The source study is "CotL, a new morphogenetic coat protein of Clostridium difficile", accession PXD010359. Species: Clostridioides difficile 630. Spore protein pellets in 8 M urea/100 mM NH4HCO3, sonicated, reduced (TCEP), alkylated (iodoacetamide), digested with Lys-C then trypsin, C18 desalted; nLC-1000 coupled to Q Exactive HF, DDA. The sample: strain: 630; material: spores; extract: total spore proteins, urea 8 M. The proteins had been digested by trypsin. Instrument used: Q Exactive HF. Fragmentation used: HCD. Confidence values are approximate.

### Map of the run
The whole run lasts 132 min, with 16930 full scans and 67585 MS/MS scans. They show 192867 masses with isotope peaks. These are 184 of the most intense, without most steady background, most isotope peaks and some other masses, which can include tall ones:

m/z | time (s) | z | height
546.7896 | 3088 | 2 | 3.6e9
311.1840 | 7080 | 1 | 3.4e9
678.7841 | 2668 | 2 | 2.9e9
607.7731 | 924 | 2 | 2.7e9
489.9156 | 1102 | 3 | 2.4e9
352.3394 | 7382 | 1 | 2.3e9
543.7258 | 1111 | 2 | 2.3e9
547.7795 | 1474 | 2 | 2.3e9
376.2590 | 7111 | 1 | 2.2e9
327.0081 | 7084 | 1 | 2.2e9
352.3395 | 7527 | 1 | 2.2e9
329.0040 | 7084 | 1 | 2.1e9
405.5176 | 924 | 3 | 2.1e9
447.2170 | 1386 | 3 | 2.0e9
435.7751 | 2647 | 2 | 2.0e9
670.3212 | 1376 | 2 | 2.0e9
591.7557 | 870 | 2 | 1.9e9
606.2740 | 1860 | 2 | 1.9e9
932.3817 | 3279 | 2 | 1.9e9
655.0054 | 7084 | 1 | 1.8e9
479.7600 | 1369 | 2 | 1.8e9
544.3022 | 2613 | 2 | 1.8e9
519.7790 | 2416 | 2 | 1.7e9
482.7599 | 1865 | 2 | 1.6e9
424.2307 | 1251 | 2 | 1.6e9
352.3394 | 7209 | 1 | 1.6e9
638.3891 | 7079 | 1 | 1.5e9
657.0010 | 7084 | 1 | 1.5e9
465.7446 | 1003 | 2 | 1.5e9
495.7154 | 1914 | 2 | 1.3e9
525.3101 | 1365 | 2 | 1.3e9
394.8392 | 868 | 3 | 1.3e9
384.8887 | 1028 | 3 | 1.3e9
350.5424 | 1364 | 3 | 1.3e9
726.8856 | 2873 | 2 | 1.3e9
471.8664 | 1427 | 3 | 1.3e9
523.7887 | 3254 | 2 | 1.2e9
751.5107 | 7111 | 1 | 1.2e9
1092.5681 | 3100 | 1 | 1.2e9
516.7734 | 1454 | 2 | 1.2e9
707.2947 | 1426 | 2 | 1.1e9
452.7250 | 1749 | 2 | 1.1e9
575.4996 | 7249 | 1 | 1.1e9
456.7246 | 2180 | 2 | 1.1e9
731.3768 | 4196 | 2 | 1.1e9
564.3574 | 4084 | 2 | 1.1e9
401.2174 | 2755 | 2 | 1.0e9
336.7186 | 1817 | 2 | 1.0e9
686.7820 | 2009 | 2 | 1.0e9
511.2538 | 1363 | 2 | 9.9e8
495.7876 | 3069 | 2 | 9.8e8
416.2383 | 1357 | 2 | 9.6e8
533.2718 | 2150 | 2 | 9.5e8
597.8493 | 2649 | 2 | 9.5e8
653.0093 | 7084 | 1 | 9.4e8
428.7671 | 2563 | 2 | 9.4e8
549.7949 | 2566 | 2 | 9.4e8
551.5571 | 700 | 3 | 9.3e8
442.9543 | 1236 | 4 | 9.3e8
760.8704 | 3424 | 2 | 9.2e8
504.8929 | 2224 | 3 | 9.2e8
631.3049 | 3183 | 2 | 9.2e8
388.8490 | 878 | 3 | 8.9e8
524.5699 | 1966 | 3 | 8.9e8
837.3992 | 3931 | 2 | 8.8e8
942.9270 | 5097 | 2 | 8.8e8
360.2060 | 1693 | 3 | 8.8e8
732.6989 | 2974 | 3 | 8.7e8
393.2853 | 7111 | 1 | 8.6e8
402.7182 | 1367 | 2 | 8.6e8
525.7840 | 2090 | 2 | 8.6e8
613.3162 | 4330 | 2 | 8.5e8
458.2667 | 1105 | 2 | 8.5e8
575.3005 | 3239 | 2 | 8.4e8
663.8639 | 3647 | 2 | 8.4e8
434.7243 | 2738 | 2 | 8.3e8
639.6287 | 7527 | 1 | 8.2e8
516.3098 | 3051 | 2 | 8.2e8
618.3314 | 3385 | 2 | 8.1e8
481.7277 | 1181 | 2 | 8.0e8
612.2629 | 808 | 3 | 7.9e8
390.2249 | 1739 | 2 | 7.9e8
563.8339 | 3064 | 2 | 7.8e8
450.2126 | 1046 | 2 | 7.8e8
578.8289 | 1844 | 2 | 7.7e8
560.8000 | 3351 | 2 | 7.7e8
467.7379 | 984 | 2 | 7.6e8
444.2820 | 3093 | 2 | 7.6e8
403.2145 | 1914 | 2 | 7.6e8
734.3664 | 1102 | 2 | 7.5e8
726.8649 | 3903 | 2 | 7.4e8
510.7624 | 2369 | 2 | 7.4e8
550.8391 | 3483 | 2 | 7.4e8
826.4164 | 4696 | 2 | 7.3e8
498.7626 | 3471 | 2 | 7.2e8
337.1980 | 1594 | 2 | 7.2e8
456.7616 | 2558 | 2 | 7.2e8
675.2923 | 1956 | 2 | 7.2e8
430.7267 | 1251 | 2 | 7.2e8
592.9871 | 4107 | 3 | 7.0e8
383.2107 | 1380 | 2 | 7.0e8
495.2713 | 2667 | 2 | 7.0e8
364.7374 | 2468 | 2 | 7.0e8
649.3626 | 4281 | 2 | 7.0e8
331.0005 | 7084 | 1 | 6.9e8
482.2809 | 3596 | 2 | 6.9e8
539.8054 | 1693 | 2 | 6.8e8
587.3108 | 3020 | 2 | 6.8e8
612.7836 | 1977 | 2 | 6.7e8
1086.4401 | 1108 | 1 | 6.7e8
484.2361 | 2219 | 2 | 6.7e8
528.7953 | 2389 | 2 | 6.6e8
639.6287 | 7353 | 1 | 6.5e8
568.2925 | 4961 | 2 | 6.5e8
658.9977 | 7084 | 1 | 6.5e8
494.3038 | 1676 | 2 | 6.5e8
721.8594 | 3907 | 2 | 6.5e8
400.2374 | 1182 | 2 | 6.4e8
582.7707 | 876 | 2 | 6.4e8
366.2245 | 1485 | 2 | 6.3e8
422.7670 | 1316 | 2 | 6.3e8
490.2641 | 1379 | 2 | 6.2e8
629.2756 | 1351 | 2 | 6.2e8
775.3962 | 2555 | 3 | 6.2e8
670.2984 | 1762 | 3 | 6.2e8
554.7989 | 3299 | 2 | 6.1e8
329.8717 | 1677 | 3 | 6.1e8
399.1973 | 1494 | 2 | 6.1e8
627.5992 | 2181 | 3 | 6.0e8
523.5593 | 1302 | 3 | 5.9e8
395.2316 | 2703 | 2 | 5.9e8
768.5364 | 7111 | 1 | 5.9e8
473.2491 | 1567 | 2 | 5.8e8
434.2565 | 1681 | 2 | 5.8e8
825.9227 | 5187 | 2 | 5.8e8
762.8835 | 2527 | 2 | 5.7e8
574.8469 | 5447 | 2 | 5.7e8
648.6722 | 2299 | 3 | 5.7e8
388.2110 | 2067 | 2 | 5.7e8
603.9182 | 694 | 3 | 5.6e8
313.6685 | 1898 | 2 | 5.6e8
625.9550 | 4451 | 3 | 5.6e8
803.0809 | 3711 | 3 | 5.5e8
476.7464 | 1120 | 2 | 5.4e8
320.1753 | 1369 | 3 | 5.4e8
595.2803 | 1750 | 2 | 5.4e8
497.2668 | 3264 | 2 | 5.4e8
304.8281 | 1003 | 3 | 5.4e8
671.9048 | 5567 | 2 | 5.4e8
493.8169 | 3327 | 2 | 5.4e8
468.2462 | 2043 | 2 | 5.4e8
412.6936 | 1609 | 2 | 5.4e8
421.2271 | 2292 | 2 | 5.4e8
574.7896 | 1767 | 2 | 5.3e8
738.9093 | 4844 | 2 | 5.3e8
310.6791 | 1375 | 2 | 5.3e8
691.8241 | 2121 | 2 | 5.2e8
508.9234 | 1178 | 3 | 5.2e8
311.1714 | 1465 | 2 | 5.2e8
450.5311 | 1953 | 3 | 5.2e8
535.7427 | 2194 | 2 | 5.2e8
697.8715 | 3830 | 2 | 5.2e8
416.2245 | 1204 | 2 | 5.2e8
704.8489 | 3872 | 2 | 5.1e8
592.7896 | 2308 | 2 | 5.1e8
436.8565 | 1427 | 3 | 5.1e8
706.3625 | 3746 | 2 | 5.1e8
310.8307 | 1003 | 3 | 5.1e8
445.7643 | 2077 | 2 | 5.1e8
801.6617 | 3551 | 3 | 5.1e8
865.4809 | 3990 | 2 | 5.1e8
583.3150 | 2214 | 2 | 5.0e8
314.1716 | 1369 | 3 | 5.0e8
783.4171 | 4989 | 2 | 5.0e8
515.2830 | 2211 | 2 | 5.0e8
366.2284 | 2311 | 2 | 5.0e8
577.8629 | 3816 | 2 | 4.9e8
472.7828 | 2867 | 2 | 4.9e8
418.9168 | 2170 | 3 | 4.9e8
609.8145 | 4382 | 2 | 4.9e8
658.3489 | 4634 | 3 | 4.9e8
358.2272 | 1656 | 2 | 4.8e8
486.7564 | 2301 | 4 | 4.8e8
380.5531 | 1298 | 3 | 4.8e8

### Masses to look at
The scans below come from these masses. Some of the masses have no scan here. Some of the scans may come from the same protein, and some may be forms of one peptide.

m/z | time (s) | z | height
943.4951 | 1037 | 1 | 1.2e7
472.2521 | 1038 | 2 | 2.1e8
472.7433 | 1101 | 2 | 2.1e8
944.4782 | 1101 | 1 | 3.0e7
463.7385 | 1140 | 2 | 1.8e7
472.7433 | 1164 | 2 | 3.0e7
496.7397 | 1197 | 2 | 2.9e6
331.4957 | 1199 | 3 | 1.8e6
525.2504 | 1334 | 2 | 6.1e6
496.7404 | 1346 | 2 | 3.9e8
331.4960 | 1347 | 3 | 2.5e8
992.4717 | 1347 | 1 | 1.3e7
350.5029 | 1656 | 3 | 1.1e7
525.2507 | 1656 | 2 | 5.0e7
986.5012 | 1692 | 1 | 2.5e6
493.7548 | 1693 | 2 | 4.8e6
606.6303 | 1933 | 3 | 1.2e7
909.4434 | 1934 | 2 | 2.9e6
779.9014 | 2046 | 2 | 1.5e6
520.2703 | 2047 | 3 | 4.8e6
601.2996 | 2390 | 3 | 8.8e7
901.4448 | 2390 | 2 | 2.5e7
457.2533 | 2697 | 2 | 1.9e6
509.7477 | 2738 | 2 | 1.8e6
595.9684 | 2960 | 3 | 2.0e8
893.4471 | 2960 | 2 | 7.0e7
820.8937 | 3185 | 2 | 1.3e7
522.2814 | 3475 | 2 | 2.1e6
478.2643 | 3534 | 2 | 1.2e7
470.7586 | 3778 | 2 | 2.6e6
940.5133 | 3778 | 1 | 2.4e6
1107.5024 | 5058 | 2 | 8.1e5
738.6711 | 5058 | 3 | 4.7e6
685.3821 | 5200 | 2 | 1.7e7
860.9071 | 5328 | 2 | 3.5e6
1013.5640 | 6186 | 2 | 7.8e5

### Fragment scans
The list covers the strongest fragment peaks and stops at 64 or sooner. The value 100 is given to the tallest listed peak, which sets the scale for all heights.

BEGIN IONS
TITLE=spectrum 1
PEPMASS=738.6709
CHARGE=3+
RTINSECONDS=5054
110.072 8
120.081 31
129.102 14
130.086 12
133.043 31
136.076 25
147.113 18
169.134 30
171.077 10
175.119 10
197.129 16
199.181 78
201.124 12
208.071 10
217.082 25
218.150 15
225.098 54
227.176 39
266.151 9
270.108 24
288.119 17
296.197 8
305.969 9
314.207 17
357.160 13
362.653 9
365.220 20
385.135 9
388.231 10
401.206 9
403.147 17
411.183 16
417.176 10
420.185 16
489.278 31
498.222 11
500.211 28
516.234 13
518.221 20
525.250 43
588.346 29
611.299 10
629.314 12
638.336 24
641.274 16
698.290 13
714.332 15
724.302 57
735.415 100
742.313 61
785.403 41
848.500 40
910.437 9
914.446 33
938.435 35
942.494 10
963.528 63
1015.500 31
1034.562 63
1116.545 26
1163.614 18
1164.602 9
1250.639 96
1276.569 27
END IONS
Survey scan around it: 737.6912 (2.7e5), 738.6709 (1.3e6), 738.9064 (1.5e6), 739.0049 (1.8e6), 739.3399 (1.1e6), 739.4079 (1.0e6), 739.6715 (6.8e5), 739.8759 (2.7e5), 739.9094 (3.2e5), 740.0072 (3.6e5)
Peptide call: SHPGDFTPVC(+57.02)TTEFLC(+57.02)FAK, 0.99
From: Peroxiredoxin (cotE, Q18BV5)
Interpreted peaks: 110.07 = immonium H | 120.08 = immonium F | 129.10 = y1-H2O | 130.09 = y1-NH3 | 133.04 = immonium C(cam) | 147.11 = y1 | 201.12 = y2-NH3 | 218.15 = y2 | 225.10 = b2 | 270.11 = int PGD | 357.16 = int PVC(+57.02) | 362.65 = b7-H2O 2+ | 365.22 = y3 | 411.18 = b8-H2O 2+ | 417.18 = int PGDF | 420.19 = b8 2+ | 525.25 = y4 | 638.34 = y5 | 641.27 = b6 | 724.30 = b7-H2O | 742.31 = b7 | 785.40 = y6 | 914.45 = y7 | 938.44 = b9 | 1015.50 = y8 | 1116.55 = y9 | 1276.57 = y10

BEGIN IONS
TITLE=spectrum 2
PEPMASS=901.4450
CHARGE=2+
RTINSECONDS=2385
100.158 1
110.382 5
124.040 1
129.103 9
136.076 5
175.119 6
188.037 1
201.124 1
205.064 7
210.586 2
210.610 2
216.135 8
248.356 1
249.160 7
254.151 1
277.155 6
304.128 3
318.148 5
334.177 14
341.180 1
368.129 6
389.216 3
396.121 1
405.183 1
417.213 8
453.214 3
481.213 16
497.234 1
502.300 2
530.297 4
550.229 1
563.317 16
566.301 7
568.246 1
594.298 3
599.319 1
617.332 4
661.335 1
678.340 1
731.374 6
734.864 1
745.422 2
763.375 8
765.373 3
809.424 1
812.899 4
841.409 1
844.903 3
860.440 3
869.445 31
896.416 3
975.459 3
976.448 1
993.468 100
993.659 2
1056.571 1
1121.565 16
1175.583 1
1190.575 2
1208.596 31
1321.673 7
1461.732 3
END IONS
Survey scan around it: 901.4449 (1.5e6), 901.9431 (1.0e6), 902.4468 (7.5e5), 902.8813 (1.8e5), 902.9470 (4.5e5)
Peptide call: LYGM(+15.99)ISKPMSDTSTVR, 0.99
From: Peroxiredoxin (cotE, Q18BV5)
Interpreted peaks: 136.08 = immonium Y | 175.12 = y1 | 201.12 = int IS | 205.06 = int GM(+15.99) | 216.14 = int SK | 249.16 = a2 | 277.16 = b2 | 318.15 = int GM(+15.99)I | 334.18 = b3 | 368.13 = int YGM(+15.99) | 405.18 = int GM(+15.99)IS | 417.21 = b4-CH4SO | 453.21 = a4 | 481.21 = b4 | 497.23 = y9 2+ | 530.30 = b5-CH4SO | 563.32 = y5 | 566.30 = a5 | 594.30 = b5 | 617.33 = b6-CH4SO | 678.34 = y6 | 731.37 = y14-CH4SO 2+ | 734.86 = y13 2+ | 745.42 = b7-CH4SO | 763.38 = y14 2+ | 765.37 = y7 | 809.42 = b7 | 844.90 = y15 2+ | 869.45 = prec-CH4SO 2+ | 896.42 = y8 | 975.46 = y9-H2O | 976.45 = y9-NH3 | 993.47 = y9 | 1121.57 = y10 | 1175.58 = b11-CH4SO | 1190.58 = y11-H2O | 1208.60 = y11 | 1321.67 = y12 | 1461.73 = y14-CH4SO

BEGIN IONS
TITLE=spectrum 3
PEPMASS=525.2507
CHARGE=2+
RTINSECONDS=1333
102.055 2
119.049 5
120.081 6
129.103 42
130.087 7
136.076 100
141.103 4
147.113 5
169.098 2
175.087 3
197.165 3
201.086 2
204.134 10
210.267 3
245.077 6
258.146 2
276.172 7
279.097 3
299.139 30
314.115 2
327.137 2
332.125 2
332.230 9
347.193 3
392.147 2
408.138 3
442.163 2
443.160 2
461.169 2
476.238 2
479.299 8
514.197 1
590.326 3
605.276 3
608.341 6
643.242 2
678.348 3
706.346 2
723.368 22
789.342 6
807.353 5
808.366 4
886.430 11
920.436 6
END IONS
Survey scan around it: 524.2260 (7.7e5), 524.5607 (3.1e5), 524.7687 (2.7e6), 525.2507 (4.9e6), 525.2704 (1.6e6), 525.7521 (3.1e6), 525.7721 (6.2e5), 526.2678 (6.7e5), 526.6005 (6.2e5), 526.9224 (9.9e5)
Peptide call: YYDEFK(+57.02)K, 0.75
From: Peroxiredoxin (cotE, Q18BV5), if the peptide is right
Interpreted peaks: 102.06 = immonium E | 120.08 = immonium F | 129.10 = y1-H2O | 130.09 = y1-NH3 | 136.08 = immonium Y | 147.11 = y1 | 245.08 = int DE | 279.10 = int YD | 299.14 = a2 | 327.14 = b2 | 332.23 = y2 | 392.15 = int DEF | 408.14 = int YDE | 442.16 = b3 | 479.30 = y3 | 590.33 = y4-H2O | 608.34 = y4 | 706.35 = y5-NH3 | 723.37 = y5 | 886.43 = y6

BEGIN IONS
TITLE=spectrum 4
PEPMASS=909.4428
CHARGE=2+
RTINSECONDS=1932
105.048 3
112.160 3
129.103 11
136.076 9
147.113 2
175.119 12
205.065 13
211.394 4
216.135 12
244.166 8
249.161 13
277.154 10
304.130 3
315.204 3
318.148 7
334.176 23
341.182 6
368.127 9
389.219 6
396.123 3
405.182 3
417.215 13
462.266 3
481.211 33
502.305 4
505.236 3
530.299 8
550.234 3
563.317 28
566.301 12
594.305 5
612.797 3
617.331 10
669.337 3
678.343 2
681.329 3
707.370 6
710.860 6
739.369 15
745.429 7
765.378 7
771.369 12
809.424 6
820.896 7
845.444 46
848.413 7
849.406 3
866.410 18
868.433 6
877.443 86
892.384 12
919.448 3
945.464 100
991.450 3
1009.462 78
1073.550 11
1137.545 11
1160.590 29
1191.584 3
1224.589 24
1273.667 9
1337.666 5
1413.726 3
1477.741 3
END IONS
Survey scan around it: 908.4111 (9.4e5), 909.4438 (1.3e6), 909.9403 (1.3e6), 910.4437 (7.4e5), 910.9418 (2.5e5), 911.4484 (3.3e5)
Compared with scan 2, this peptide measures about 16.00 Da heavier. The peaks in common include that scan's b3, b4, b5, b7, y1, y5, y6 and y7. Shifted by that mass, divided by the ion's charge: scan 2's y9 to 1009.46, y9 2+ to 505.24, y10 to 1137.55, y11 to 1224.59, y12 to 1337.67.
Peptide call: LYGM(+15.99)ISKPM(+15.99)SDTSTVR, 0.99
From: Peroxiredoxin (cotE, Q18BV5)
Interpreted peaks: 136.08 = immonium Y | 175.12 = y1 | 249.16 = a2 | 277.15 = b2 | 318.15 = int GM(+15.99)I | 334.18 = b3 | 368.13 = int YGM(+15.99) | 405.18 = int GM(+15.99)IS | 417.22 = b4-CH4SO | 462.27 = y4 | 481.21 = b4 | 505.24 = y9 2+ | 530.30 = b5-CH4SO | 563.32 = y5 | 566.30 = a5 | 594.31 = b5 | 612.80 = y11 2+ | 617.33 = b6-CH4SO | 669.34 = y12 2+ | 678.34 = y6 | 681.33 = b6 | 739.37 = y14-CH4SO 2+ | 745.43 = b7-CH4SO | 765.38 = y7 | 771.37 = y14 2+ | 809.42 = b7 | 848.41 = y8-CH4SO | 877.44 = prec-CH4SO 2+ | 945.46 = y9-CH4SO | 991.45 = y9-H2O | 1009.46 = y9 | 1137.55 = y10 | 1160.59 = y11-CH4SO | 1224.59 = y11 | 1273.67 = y12-CH4SO | 1337.67 = y12 | 1477.74 = y14-CH4SO

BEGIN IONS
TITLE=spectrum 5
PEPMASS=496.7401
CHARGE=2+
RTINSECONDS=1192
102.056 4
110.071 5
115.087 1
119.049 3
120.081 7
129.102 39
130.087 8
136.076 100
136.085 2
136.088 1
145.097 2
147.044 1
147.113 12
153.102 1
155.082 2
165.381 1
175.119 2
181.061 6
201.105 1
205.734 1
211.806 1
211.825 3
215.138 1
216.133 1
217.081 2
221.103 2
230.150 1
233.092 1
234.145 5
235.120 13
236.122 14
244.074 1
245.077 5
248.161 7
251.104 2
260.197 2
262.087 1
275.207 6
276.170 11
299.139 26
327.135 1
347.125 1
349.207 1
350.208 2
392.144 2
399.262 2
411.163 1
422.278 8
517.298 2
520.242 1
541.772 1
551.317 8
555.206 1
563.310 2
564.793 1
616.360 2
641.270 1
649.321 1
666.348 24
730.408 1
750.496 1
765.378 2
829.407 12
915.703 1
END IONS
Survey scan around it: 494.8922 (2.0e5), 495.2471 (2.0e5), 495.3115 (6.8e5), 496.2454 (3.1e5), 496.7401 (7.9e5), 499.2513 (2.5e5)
Peptide call: YYDEFKK, 0.99
From: Peroxiredoxin (cotE, Q18BV5)
Interpreted peaks: 102.06 = immonium E | 120.08 = immonium F | 129.10 = y1-H2O | 130.09 = y1-NH3 | 136.08 = immonium Y | 147.11 = y1 | 217.08 = int DE-CO | 245.08 = int DE | 275.21 = y2 | 276.17 = int FK | 299.14 = a2 | 327.14 = b2 | 392.14 = int DEF | 422.28 = y3 | 520.24 = int DEFK | 551.32 = y4 | 555.21 = int YDEF | 649.32 = y5-NH3 | 666.35 = y5 | 829.41 = y6

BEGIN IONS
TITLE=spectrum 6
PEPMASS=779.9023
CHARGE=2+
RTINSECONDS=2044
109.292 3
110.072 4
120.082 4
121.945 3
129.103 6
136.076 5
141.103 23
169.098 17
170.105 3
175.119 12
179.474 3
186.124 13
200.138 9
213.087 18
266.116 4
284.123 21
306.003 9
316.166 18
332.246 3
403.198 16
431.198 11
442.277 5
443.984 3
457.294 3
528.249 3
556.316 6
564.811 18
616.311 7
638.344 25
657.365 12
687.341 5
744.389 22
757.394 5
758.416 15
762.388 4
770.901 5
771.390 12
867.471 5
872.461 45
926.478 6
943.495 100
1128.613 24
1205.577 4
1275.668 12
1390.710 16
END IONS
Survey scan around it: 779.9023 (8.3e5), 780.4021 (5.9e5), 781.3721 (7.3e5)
Peptide call: APDFK(+57.02)ANTTNGPIR, 0.90
From: Peroxiredoxin (cotE, Q18BV5)
Interpreted peaks: 120.08 = immonium F | 141.10 = a2 | 169.10 = b2 | 175.12 = y1 | 213.09 = int PD | 266.12 = b3-H2O | 284.12 = b3 | 403.20 = a4 | 431.20 = b4 | 442.28 = y4 | 556.32 = y5 | 564.81 = y10 2+ | 616.31 = b5 | 638.34 = y11 2+ | 657.37 = y6 | 687.34 = b6 | 744.39 = y13 2+ | 758.42 = y7 | 770.90 = prec-H2O 2+ | 771.39 = prec-NH3 2+ | 872.46 = y8 | 926.48 = y9-NH3 | 943.50 = y9 | 1128.61 = y10 | 1275.67 = y11 | 1390.71 = y12

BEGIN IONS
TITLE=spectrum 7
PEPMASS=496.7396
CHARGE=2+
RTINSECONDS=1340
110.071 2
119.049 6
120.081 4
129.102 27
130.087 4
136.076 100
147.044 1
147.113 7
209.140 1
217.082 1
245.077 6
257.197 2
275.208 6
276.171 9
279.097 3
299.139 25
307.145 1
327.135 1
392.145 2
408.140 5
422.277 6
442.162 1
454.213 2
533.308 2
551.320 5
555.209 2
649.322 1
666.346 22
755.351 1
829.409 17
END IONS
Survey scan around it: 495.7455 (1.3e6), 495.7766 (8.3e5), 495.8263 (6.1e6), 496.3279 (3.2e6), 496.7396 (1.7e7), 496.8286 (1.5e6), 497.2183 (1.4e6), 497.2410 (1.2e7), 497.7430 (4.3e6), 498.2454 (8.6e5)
Same precursor as scan 5, but 2 min later. Recurring here: that scan's b2, y1, y2, y3, y4, y5 and y6.
Peptide call: YYDEFKK, 0.99
From: Peroxiredoxin (cotE, Q18BV5)
Interpreted peaks: 120.08 = immonium F | 129.10 = y1-H2O | 130.09 = y1-NH3 | 136.08 = immonium Y | 147.11 = y1 | 217.08 = int DE-CO | 245.08 = int DE | 257.20 = y2-H2O | 275.21 = y2 | 276.17 = int FK | 279.10 = int YD | 299.14 = a2 | 327.14 = b2 | 392.15 = int DEF | 408.14 = int YDE | 422.28 = y3 | 442.16 = b3 | 533.31 = y4-H2O | 551.32 = y4 | 555.21 = int YDEF | 649.32 = y5-NH3 | 666.35 = y5 | 829.41 = y6

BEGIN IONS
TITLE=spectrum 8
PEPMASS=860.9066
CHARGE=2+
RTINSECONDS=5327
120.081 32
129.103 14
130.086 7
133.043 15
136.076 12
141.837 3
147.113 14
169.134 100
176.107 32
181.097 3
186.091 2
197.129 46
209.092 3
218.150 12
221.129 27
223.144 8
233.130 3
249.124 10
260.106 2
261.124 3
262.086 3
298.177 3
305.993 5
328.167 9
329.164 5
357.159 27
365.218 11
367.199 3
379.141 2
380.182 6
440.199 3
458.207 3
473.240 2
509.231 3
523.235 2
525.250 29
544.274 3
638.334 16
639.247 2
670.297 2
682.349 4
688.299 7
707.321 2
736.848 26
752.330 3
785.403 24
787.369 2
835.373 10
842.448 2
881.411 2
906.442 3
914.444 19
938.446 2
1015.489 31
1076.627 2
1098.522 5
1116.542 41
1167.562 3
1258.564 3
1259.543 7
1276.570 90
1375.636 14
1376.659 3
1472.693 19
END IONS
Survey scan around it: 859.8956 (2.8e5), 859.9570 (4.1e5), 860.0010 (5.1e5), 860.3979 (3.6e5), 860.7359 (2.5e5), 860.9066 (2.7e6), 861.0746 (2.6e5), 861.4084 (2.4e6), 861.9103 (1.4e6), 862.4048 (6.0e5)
Compared with scan 1, this peptide measures about 493.19 Da lighter. Shared peaks include scan 1's y3, y4, y5, y6, y7, y8, y9 and y10. Shifted by that mass: that scan's b7 to 249.12 (b2 here).
Peptide call: FTPVC(+57.02)TTEFLC(+57.02)FAK, 0.99
From: Peroxiredoxin (cotE, Q18BV5)
Interpreted peaks: 120.08 = immonium F | 129.10 = y1-H2O | 130.09 = y1-NH3 | 133.04 = immonium C(cam) | 147.11 = y1 | 169.13 = int PV-CO | 197.13 = int PV | 218.15 = y2 | 221.13 = a2 | 249.12 = b2 | 260.11 = int VC(+57.02) | 262.09 = int C(+57.02)T | 298.18 = int TPV | 328.17 = b3-H2O | 357.16 = int PVC(+57.02) | 365.22 = y3 | 379.14 = int C(+57.02)FA | 458.21 = int TPVC(+57.02) | 525.25 = y4 | 638.33 = y5 | 688.30 = int PVC(+57.02)TTE | 736.85 = y12 2+ | 785.40 = y6 | 787.37 = y13 2+ | 914.44 = y7 | 1015.49 = y8 | 1098.52 = y9-H2O | 1116.54 = y9 | 1258.56 = y10-H2O | 1259.54 = y10-NH3 | 1276.57 = y10 | 1375.64 = y11 | 1472.69 = y12

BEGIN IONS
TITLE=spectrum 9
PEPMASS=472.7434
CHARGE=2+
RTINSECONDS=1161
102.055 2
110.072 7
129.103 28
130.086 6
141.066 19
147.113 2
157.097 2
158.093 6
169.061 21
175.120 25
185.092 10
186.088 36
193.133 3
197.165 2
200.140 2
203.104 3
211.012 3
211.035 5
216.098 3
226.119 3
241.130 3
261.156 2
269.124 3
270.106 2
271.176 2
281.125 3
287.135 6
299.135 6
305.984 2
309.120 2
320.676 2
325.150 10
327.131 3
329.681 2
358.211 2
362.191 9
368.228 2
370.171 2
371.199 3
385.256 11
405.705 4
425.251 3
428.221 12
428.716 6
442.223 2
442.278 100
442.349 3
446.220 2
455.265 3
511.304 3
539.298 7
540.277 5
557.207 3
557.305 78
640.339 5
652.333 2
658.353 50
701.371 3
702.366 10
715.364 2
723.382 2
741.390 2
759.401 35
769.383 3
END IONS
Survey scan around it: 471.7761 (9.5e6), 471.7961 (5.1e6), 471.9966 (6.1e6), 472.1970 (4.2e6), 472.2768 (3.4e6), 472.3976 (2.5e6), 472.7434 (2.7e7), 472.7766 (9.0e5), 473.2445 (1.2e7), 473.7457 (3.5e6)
Peptide call: ANTTN(+0.98)GPIR, 0.99
From: Peroxiredoxin (cotE, Q18BV5)
Interpreted peaks: 158.09 = a2 | 169.06 = b2-NH3 | 175.12 = y1 | 185.09 = int TT-H2O | 186.09 = b2 | 203.10 = int TT | 216.10 = int NT | 269.12 = b3-H2O | 270.11 = b3-NH3 | 271.18 = y2-NH3 | 287.14 = b3 | 320.68 = y6-H2O 2+ | 329.68 = y6 2+ | 368.23 = y3-NH3 | 370.17 = b4-H2O | 371.20 = y7-H2O 2+ | 385.26 = y3 | 425.25 = y4-NH3 | 428.22 = y8-H2O 2+ | 428.72 = y8-NH3 2+ | 442.28 = y4 | 540.28 = y5-NH3 | 557.31 = y5 | 640.34 = y6-H2O | 658.35 = y6 | 741.39 = y7-H2O | 759.40 = y7

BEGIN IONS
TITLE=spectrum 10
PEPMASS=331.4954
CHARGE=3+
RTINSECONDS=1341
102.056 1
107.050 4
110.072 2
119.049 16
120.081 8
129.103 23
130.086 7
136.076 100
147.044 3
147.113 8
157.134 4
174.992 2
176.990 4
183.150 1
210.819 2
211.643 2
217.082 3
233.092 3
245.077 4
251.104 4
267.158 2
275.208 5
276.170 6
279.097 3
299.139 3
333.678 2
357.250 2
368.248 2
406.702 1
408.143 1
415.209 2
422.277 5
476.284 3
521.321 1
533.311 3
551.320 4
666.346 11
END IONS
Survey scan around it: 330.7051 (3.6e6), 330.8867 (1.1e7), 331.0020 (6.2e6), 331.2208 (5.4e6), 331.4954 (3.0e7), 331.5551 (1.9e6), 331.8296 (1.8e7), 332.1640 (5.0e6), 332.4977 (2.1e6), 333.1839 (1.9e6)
The same neutral mass as scan 7, in a different charge state and at about the same time. The peaks in common include that scan's y1, y2, y3, y4 and y5.
Peptide call: YYDEFKK, 0.99
From: Peroxiredoxin (cotE, Q18BV5)
Interpreted peaks: 102.06 = immonium E | 120.08 = immonium F | 129.10 = y1-H2O | 130.09 = y1-NH3 | 136.08 = immonium Y | 147.11 = y1 | 211.64 = y3 2+ | 217.08 = int DE-CO | 245.08 = int DE | 251.10 = int YD-CO | 267.16 = y4-H2O 2+ | 275.21 = y2 | 276.17 = int FK | 279.10 = int YD | 299.14 = a2 | 333.68 = y5 2+ | 408.14 = int YDE | 415.21 = y6 2+ | 422.28 = y3 | 533.31 = y4-H2O | 551.32 = y4 | 666.35 = y5

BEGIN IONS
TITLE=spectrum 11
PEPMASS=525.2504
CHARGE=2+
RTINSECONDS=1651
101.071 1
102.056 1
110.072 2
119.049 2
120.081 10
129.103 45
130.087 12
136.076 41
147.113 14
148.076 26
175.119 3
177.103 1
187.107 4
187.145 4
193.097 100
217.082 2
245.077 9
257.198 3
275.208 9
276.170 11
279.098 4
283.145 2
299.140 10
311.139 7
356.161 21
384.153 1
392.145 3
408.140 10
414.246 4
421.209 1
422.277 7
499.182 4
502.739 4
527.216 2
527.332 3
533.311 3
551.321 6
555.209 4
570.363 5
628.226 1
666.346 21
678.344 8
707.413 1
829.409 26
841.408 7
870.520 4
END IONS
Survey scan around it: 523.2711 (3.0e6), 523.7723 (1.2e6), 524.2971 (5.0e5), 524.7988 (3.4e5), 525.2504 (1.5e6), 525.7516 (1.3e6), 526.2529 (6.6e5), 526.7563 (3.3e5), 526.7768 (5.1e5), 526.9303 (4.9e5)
Relative to scan 5, this peptide measures about 57.02 Da heavier. Recurring here: that scan's y1, y2, y3, y4, y5 and y6. Shifted by that mass: scan 5's b2 to 384.15.
Peptide call: (+57.02)-YYDEFKK, 0.90
From: Peroxiredoxin (cotE, Q18BV5)
Interpreted peaks: 102.06 = immonium E | 120.08 = immonium F | 129.10 = y1-H2O | 130.09 = y1-NH3 | 136.08 = immonium Y | 147.11 = y1 | 193.10 = a1 | 217.08 = int DE-CO | 245.08 = int DE | 257.20 = y2-H2O | 275.21 = y2 | 276.17 = int FK | 279.10 = int YD | 356.16 = a2 | 384.15 = b2 | 392.15 = int DEF | 408.14 = int YDE | 422.28 = y3 | 499.18 = b3 | 533.31 = y4-H2O | 551.32 = y4 | 555.21 = int YDEF | 628.23 = b4 | 666.35 = y5 | 829.41 = y6

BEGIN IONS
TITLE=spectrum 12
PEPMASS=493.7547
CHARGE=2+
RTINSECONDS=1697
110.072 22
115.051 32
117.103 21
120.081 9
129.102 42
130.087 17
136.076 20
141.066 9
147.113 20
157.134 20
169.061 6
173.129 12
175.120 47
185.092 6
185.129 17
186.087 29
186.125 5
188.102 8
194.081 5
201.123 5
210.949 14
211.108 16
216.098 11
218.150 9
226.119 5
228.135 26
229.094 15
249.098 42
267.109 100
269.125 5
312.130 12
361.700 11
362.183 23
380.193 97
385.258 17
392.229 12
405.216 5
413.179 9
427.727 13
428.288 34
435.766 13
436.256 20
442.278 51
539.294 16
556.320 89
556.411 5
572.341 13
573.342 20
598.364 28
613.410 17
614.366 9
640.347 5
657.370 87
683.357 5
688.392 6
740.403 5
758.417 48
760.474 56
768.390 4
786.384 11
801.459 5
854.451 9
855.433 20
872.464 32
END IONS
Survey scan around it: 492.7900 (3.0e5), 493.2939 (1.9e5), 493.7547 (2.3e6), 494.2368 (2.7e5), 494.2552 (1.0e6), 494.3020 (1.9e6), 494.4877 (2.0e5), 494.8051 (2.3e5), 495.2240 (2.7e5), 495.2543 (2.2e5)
Against scan 9, this peptide measures about 42.02 Da heavier. The peaks in common include scan 9's y1, y3 and y4.
Peptide call: (+43.01)-ANTTNGPIR, 0.90
From: Peroxiredoxin (cotE, Q18BV5)
Interpreted peaks: 115.05 = b1 | 175.12 = y1 | 229.09 = b2 | 269.13 = int NGP | 312.13 = b3-H2O | 385.26 = y3 | 413.18 = b4-H2O | 427.73 = y8-H2O 2+ | 442.28 = y4 | 539.29 = y5-NH3 | 556.32 = y5 | 640.35 = y6-NH3 | 657.37 = y6 | 740.40 = y7-H2O | 758.42 = y7 | 854.45 = y8-H2O | 855.43 = y8-NH3 | 872.46 = y8

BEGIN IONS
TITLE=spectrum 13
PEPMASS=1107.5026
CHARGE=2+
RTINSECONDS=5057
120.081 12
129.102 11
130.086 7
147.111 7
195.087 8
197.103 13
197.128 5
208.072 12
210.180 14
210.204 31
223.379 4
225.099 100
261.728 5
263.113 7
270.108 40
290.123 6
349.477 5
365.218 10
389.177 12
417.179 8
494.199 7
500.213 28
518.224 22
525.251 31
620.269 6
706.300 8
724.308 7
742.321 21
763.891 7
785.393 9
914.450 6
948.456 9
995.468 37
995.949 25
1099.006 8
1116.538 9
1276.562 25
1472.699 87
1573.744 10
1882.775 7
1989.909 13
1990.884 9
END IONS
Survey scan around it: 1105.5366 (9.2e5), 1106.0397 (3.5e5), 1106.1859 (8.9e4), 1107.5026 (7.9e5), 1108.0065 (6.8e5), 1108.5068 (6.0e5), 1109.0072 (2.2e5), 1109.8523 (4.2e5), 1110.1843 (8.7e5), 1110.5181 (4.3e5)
Same neutral mass as scan 1, at another charge and at about the same time. The peaks in common include that scan's b7, y1, y3, y4, y6, y7, y9 and y10.
Peptide call: SHPGDFTPVC(+57.02)TTEFLC(+57.02)FAK, 0.99
From: Peroxiredoxin (cotE, Q18BV5)
Interpreted peaks: 120.08 = immonium F | 129.10 = y1-H2O | 130.09 = y1-NH3 | 147.11 = y1 | 197.10 = a2 | 197.13 = int PV | 225.10 = b2 | 270.11 = int PGD | 365.22 = y3 | 417.18 = int PGDF | 494.20 = b5 | 518.22 = int PGDFT | 525.25 = y4 | 706.30 = b13-H2O 2+ | 724.31 = b7-H2O | 742.32 = b7 | 785.39 = y6 | 914.45 = y7 | 995.47 = y17 2+ | 1099.01 = prec-NH3 2+ | 1116.54 = y9 | 1276.56 = y10 | 1472.70 = y12 | 1573.74 = y13 | 1989.91 = y17

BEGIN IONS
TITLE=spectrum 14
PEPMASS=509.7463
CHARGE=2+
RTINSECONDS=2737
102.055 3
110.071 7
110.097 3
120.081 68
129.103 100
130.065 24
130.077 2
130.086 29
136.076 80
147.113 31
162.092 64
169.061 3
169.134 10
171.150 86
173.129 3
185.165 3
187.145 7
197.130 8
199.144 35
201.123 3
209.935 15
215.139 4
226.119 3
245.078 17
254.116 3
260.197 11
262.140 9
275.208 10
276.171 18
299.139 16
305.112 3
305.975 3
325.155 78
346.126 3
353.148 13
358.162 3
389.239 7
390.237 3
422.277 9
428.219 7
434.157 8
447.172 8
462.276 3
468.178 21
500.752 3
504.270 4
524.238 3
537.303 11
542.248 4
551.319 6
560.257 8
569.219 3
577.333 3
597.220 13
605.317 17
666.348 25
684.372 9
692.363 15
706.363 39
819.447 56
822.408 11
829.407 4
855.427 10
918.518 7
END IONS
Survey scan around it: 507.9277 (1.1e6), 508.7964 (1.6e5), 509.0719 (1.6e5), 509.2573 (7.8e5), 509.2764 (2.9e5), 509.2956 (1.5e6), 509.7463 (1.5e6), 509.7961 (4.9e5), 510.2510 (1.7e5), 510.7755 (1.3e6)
Relative to scan 5, the neutral mass is about 26.01 Da heavier. Shared peaks include scan 5's y1, y2, y3, y4, y5 and y6. Moved by the same mass: that scan's b2 to 353.15.
Peptide call: (+26.02)-YYDEFKK, 0.65
From: Peroxiredoxin (cotE, Q18BV5), if the peptide is right
Interpreted peaks: 102.06 = immonium E | 120.08 = immonium F | 129.10 = y1-H2O | 130.09 = y1-NH3 | 136.08 = immonium Y | 147.11 = y1 | 162.09 = a1 | 245.08 = int DE | 275.21 = y2 | 276.17 = int FK | 325.16 = a2 | 353.15 = b2 | 422.28 = y3 | 468.18 = b3 | 551.32 = y4 | 597.22 = b4 | 666.35 = y5 | 829.41 = y6

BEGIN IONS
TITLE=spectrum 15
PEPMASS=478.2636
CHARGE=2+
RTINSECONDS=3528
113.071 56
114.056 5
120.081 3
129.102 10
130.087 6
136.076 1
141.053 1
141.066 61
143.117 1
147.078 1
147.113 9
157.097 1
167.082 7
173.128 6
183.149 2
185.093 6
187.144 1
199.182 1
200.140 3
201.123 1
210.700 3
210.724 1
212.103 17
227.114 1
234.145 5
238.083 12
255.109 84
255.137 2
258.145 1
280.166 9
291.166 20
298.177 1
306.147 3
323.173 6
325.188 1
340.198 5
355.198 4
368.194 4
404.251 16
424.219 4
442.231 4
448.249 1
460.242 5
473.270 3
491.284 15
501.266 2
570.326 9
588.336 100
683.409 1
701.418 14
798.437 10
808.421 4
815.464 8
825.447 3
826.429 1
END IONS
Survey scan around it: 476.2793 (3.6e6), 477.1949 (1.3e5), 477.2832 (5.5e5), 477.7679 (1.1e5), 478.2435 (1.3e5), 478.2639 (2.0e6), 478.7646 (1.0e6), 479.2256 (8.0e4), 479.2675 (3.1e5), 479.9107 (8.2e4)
Peptide call: (+43.01)-PNLPSLGSK, 0.65
From: Peroxiredoxin (cotE, Q18BV5), if the peptide is right
Interpreted peaks: 113.07 = a1 | 129.10 = y1-H2O | 130.09 = y1-NH3 | 141.07 = b1 | 147.11 = y1 | 157.10 = int PS-CO | 167.08 = int PS-H2O | 173.13 = int SL-CO | 185.09 = int PS | 201.12 = int SL | 227.11 = a2 | 234.15 = y2 | 238.08 = b2-NH3 | 255.11 = b2 | 258.15 = int SLG | 280.17 = int LPS-H2O | 291.17 = y3 | 298.18 = int LPS | 325.19 = int NLP | 340.20 = a3 | 355.20 = int PSLG | 368.19 = b3 | 404.25 = y4 | 442.23 = int PSLGS | 473.27 = y5-H2O | 491.28 = y5 | 570.33 = y6-H2O | 588.34 = y6 | 683.41 = y7-H2O | 701.42 = y7 | 798.44 = y8-NH3 | 815.46 = y8

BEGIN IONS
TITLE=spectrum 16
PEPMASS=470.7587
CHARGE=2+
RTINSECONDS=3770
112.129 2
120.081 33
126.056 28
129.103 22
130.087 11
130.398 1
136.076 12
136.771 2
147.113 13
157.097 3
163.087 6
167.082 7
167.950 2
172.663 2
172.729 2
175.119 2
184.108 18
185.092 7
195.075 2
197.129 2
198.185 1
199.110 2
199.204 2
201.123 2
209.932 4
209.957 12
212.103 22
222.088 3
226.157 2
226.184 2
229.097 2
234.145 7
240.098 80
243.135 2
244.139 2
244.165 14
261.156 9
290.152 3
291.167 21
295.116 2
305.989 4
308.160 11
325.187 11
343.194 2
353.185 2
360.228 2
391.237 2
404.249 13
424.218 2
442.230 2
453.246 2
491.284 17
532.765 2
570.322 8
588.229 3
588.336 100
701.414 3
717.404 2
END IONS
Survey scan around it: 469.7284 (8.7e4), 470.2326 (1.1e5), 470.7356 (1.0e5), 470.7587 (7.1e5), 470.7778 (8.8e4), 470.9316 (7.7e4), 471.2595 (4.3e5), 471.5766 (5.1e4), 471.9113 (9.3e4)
Peptide call: (+27.99)-PNLPSLGSK, 0.85
From: Peroxiredoxin (cotE, Q18BV5)
Interpreted peaks: 126.06 = b1 | 129.10 = y1-H2O | 130.09 = y1-NH3 | 147.11 = y1 | 157.10 = int PS-CO | 167.08 = int PS-H2O | 185.09 = int PS | 201.12 = int SL | 212.10 = a2 | 222.09 = b2-H2O | 234.15 = y2 | 240.10 = b2 | 291.17 = y3 | 325.19 = a3 | 353.19 = b3 | 404.25 = y4 | 442.23 = int PSLGS | 491.28 = y5 | 570.32 = y6-H2O | 588.34 = y6 | 701.41 = y7

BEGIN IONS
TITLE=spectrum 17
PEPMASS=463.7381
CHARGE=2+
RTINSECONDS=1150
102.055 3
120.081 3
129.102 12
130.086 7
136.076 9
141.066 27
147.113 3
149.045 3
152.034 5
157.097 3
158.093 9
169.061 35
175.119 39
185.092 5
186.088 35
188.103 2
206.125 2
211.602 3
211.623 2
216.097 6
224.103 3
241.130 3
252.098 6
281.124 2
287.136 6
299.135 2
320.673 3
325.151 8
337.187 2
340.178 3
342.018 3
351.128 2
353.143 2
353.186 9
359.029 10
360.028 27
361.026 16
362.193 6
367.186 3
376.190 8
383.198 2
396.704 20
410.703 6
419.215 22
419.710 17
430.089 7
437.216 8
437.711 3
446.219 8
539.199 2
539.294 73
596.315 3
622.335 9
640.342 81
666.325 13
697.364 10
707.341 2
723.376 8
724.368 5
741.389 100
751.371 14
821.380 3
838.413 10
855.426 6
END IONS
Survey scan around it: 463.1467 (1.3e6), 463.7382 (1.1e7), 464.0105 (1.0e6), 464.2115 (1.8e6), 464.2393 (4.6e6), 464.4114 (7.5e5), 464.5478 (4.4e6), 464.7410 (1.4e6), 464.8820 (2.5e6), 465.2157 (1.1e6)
Compared with scan 9, this peptide measures about 18.01 Da lighter. The peaks in common include that scan's b2, b3 and y1. Moved by the same mass, divided by the ion's charge: scan 9's y5 to 539.29, y6 to 640.34, y6 2+ to 320.67, y7 to 741.39.
Peptide call: ANTTN(-17.03)GPIR, 0.70
From: Peroxiredoxin (cotE, Q18BV5), if the peptide is right
Interpreted peaks: 158.09 = a2 | 169.06 = b2-NH3 | 175.12 = y1 | 186.09 = b2 | 188.10 = int NT-CO | 216.10 = int NT | 252.10 = int N(-17.03)GP | 287.14 = b3 | 320.67 = y6 2+ | 353.14 = int TN(-17.03)GP | 362.19 = y7-H2O 2+ | 419.22 = y8-H2O 2+ | 419.71 = y8-NH3 2+ | 539.29 = y5 | 622.34 = y6-H2O | 640.34 = y6 | 723.38 = y7-H2O | 724.37 = y7-NH3 | 741.39 = y7 | 838.41 = y8-NH3 | 855.43 = y8

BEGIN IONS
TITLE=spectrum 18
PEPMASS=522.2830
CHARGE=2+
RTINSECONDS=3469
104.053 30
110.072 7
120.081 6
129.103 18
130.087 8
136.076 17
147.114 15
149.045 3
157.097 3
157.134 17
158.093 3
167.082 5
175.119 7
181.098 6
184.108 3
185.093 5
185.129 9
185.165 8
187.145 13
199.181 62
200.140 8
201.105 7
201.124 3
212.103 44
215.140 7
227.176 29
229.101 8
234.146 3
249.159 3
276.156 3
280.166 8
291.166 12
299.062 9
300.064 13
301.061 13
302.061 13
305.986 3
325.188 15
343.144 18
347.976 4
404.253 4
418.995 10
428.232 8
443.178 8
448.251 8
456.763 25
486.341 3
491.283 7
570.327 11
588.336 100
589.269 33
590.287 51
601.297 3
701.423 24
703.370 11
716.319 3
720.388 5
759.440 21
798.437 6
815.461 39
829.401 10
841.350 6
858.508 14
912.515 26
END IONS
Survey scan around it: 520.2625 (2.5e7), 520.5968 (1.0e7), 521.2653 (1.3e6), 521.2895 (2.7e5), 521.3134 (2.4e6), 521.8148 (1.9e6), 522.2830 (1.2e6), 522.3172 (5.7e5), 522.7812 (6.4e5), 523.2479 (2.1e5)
Compared with scan 16, the neutral mass is about 103.05 Da heavier. Recurring here: that scan's y1, y2, y3, y4, y5, y6 and y7. Moved by the same mass: that scan's b1 to 229.10 (b2 here), b2 to 343.14 (b3 here).
Peptide call: MPNLPSLGSK, 0.99
From: Peroxiredoxin (cotE, Q18BV5)
Interpreted peaks: 104.05 = immonium M | 129.10 = y1-H2O | 130.09 = y1-NH3 | 147.11 = y1 | 201.11 = a2 | 229.10 = b2 | 234.15 = y2 | 291.17 = y3 | 325.19 = int PNL | 343.14 = b3 | 404.25 = y4 | 448.25 = y9-NH3 2+ | 456.76 = y9 2+ | 491.28 = y5 | 570.33 = y6-H2O | 588.34 = y6 | 701.42 = y7 | 798.44 = y8-NH3 | 815.46 = y8 | 912.52 = y9

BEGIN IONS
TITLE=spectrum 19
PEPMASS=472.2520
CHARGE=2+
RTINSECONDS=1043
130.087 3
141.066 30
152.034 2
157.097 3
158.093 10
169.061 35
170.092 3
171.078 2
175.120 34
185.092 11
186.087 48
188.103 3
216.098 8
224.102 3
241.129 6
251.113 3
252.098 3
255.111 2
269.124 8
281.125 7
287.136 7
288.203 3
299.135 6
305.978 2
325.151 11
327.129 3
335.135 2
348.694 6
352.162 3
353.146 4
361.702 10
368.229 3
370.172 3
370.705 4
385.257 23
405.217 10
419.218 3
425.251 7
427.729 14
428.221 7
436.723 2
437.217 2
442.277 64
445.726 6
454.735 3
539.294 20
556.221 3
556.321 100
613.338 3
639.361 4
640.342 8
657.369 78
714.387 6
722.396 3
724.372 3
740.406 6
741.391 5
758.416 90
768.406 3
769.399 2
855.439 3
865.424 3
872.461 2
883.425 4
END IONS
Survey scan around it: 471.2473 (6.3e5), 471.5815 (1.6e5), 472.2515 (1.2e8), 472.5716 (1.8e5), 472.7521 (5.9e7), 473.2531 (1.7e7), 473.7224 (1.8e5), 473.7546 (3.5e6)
Relative to scan 9, this peptide measures about 0.98 Da lighter. Shared peaks include that scan's b2, b3, y1, y3 and y4. Shifted by that mass: scan 9's y5 to 556.32, y6 to 657.37, y7 to 758.42.
Peptide call: ANTTNGPIR, 0.99
From: Peroxiredoxin (cotE, Q18BV5)
Interpreted peaks: 158.09 = a2 | 169.06 = b2-NH3 | 175.12 = y1 | 186.09 = b2 | 188.10 = int NT-CO | 216.10 = int NT | 269.12 = b3-H2O | 287.14 = b3 | 288.20 = y2 | 368.23 = y3-NH3 | 370.17 = b4-H2O | 370.71 = y7-H2O 2+ | 385.26 = y3 | 425.25 = y4-NH3 | 427.73 = y8-H2O 2+ | 428.22 = y8-NH3 2+ | 442.28 = y4 | 539.29 = y5-NH3 | 556.32 = y5 | 639.36 = y6-H2O | 640.34 = y6-NH3 | 657.37 = y6 | 740.41 = y7-H2O | 741.39 = y7-NH3 | 758.42 = y7 | 855.44 = y8-NH3 | 872.46 = y8

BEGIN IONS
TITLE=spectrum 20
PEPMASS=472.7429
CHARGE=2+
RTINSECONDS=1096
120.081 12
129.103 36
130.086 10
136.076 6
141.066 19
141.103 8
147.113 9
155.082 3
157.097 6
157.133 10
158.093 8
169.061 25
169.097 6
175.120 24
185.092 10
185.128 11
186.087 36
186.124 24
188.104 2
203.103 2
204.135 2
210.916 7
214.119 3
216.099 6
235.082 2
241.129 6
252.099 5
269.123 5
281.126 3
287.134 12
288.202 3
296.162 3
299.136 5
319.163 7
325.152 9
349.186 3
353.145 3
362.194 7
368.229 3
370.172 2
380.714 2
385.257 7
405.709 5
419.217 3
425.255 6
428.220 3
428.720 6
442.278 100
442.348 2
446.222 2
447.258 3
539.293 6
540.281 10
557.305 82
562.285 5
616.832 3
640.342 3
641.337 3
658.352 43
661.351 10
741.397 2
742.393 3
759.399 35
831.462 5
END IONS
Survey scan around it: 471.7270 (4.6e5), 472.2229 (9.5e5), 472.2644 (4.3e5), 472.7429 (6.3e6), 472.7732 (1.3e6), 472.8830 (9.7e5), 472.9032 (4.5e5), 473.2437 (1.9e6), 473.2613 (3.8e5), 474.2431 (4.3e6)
Same precursor as scan 9. The peaks in common include scan 9's b2, b3, y1, y3, y4, y5, y6 and y7.
Peptide call: ANTTN(+0.98)GPIR, 0.99
From: Peroxiredoxin (cotE, Q18BV5)
Interpreted peaks: 155.08 = int GP | 158.09 = a2 | 169.06 = b2-NH3 | 175.12 = y1 | 185.09 = int TT-H2O | 186.09 = b2 | 188.10 = int NT-CO | 203.10 = int TT | 216.10 = int NT | 269.12 = b3-H2O | 287.13 = b3 | 288.20 = y2 | 368.23 = y3-NH3 | 370.17 = b4-H2O | 385.26 = y3 | 425.26 = y4-NH3 | 428.22 = y8-H2O 2+ | 442.28 = y4 | 540.28 = y5-NH3 | 557.31 = y5 | 640.34 = y6-H2O | 658.35 = y6 | 741.40 = y7-H2O | 759.40 = y7

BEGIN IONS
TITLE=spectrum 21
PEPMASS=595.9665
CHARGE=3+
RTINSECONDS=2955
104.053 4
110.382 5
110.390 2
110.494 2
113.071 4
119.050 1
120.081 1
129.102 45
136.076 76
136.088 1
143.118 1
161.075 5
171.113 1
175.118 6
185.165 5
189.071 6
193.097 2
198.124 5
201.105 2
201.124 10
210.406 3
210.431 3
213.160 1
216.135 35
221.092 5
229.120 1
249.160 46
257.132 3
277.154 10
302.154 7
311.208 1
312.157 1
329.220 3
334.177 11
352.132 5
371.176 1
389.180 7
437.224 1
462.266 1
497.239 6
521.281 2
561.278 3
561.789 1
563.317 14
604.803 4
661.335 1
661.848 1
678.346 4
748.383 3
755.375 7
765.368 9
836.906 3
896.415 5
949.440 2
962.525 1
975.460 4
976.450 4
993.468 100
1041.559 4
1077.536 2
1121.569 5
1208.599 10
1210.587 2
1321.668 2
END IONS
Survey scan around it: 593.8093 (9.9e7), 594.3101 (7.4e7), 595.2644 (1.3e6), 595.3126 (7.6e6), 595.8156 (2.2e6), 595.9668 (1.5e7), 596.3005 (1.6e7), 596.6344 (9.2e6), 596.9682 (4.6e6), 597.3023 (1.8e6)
Against scan 2, this peptide measures about 16.00 Da lighter. Recurring here: scan 2's y6, y7, y8, y9, y9 2+, y10, y11 and y12. Moved by the same mass, divided by the ion's charge: scan 2's y14 2+ to 755.38, y15 2+ to 836.91.
Peptide call: LYGMISKPMSDTSTVR, 0.99
From: Peroxiredoxin (cotE, Q18BV5)
Interpreted peaks: 104.05 = immonium M | 136.08 = immonium Y | 161.08 = int GM-CO | 175.12 = y1 | 189.07 = int GM | 193.10 = int YG-CO | 198.12 = int SK-H2O | 201.12 = int IS | 216.14 = int SK | 221.09 = int YG | 249.16 = a2 | 277.15 = b2 | 302.15 = int GMI | 311.21 = int ISK-H2O | 329.22 = int ISK | 334.18 = b3 | 352.13 = int YGM | 437.22 = b8-NH3 2+ | 462.27 = y4 | 497.24 = y9 2+ | 561.28 = y10 2+ | 563.32 = y5 | 604.80 = y11 2+ | 661.34 = y12 2+ | 678.35 = y6 | 755.38 = y14 2+ | 765.37 = y7 | 836.91 = y15 2+ | 896.42 = y8 | 975.46 = y9-H2O | 976.45 = y9-NH3 | 993.47 = y9 | 1121.57 = y10 | 1208.60 = y11 | 1321.67 = y12

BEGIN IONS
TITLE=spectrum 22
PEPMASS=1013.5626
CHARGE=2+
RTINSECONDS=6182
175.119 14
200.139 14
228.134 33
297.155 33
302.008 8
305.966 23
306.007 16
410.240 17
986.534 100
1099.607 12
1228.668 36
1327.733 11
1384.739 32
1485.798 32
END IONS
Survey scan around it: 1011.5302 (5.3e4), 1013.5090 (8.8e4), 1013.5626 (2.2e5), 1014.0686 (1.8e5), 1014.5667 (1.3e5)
Peptide call: NISLLTGVEIPFPIIEDR, 0.90
From: Peroxiredoxin (cotE, Q18BV5)
Interpreted peaks: 175.12 = y1 | 200.14 = a2 | 228.13 = b2 | 297.16 = b3-H2O | 410.24 = b4-H2O | 986.53 = y8 | 1099.61 = y9 | 1228.67 = y10 | 1327.73 = y11 | 1384.74 = y12 | 1485.80 = y13

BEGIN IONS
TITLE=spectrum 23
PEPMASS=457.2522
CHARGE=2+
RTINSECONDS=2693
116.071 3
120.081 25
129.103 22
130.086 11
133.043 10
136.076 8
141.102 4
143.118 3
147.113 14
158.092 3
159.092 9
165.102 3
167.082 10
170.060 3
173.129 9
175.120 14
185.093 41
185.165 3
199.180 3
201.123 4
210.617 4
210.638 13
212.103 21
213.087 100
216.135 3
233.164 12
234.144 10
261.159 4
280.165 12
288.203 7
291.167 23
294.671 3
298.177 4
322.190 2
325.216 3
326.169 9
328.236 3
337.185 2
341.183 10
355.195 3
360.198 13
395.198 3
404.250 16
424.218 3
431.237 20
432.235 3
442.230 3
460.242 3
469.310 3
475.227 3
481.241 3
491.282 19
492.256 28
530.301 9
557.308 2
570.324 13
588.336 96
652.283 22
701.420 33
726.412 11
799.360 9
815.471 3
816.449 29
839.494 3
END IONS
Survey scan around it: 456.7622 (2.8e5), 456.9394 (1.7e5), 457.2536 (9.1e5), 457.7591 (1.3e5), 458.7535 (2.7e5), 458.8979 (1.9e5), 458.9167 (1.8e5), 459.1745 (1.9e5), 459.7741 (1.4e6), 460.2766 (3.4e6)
Compared with scan 16, the neutral mass is about 27.01 Da lighter. Recurring here: that scan's y1, y2, y3, y4, y5, y6 and y7. Shifted by that mass: scan 16's b2 to 213.09, b3 to 326.17.
Peptide call: PN(+0.98)LPSLGSK, 0.99
From: Peroxiredoxin (cotE, Q18BV5)
Interpreted peaks: 129.10 = y1-H2O | 130.09 = y1-NH3 | 147.11 = y1 | 173.13 = int SL-CO | 185.09 = a2 | 201.12 = int SL | 213.09 = b2 | 216.14 = y2-H2O | 234.14 = y2 | 291.17 = y3 | 294.67 = y6 2+ | 298.18 = a3 | 326.17 = b3 | 355.20 = int PSLG | 404.25 = y4 | 442.23 = int PSLGS | 491.28 = y5 | 570.32 = y6-H2O | 588.34 = y6 | 701.42 = y7 | 816.45 = y8

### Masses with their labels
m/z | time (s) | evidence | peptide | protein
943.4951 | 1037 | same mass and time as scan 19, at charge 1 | ANTTNGPIR | cotE
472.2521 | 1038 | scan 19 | ANTTNGPIR | cotE
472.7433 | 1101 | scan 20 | ANTTN(+0.98)GPIR | cotE
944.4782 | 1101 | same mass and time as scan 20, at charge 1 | ANTTN(+0.98)GPIR | cotE
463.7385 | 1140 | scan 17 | ANTTN(-17.03)GPIR (uncertain) | cotE, if the peptide is right
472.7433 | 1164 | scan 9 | ANTTN(+0.98)GPIR | cotE
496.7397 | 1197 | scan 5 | YYDEFKK | cotE
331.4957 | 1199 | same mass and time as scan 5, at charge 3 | YYDEFKK | cotE
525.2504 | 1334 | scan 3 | YYDEFK(+57.02)K (uncertain) | cotE, if the peptide is right
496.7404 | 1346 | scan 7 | YYDEFKK | cotE
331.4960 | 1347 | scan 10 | YYDEFKK | cotE
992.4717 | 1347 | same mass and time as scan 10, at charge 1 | YYDEFKK | cotE
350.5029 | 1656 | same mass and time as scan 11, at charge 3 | (+57.02)-YYDEFKK | cotE
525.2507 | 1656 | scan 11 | (+57.02)-YYDEFKK | cotE
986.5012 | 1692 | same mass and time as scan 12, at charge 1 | (+43.01)-ANTTNGPIR | cotE
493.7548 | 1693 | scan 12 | (+43.01)-ANTTNGPIR | cotE
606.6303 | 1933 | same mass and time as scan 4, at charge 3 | LYGM(+15.99)ISKPM(+15.99)SDTSTVR | cotE
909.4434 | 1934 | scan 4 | LYGM(+15.99)ISKPM(+15.99)SDTSTVR | cotE
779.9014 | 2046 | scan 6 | APDFK(+57.02)ANTTNGPIR | cotE
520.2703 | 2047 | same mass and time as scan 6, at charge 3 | APDFK(+57.02)ANTTNGPIR | cotE
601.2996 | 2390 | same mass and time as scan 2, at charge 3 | LYGM(+15.99)ISKPMSDTSTVR | cotE
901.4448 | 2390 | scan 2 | LYGM(+15.99)ISKPMSDTSTVR | cotE
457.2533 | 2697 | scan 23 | PN(+0.98)LPSLGSK | cotE
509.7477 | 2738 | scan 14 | (+26.02)-YYDEFKK (uncertain) | cotE, if the peptide is right
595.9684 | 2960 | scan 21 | LYGMISKPMSDTSTVR | cotE
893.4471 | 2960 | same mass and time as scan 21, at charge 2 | LYGMISKPMSDTSTVR | cotE
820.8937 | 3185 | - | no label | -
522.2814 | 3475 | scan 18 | MPNLPSLGSK | cotE
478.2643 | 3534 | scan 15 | (+43.01)-PNLPSLGSK (uncertain) | cotE, if the peptide is right
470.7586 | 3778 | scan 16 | (+27.99)-PNLPSLGSK | cotE
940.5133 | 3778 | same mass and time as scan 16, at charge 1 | (+27.99)-PNLPSLGSK | cotE
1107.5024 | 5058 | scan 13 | SHPGDFTPVC(+57.02)TTEFLC(+57.02)FAK | cotE
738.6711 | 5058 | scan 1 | SHPGDFTPVC(+57.02)TTEFLC(+57.02)FAK | cotE
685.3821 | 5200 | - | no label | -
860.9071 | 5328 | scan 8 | FTPVC(+57.02)TTEFLC(+57.02)FAK | cotE
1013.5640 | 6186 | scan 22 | NISLLTGVEIPFPIIEDR | cotE

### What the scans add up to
- Scans 1, 2, 4, 5, 6, 7, 8, 9, 10, 11, 12, 13, 16, 18, 19, 20, 21, 22 and 23: 9 peptides of Peroxiredoxin (cotE, Q18BV5). These scans cover residues 4-27, 40-65, 87-104 and 111-126 of its 712 residues. Scans 3, 14, 15 and 17 may belong here too.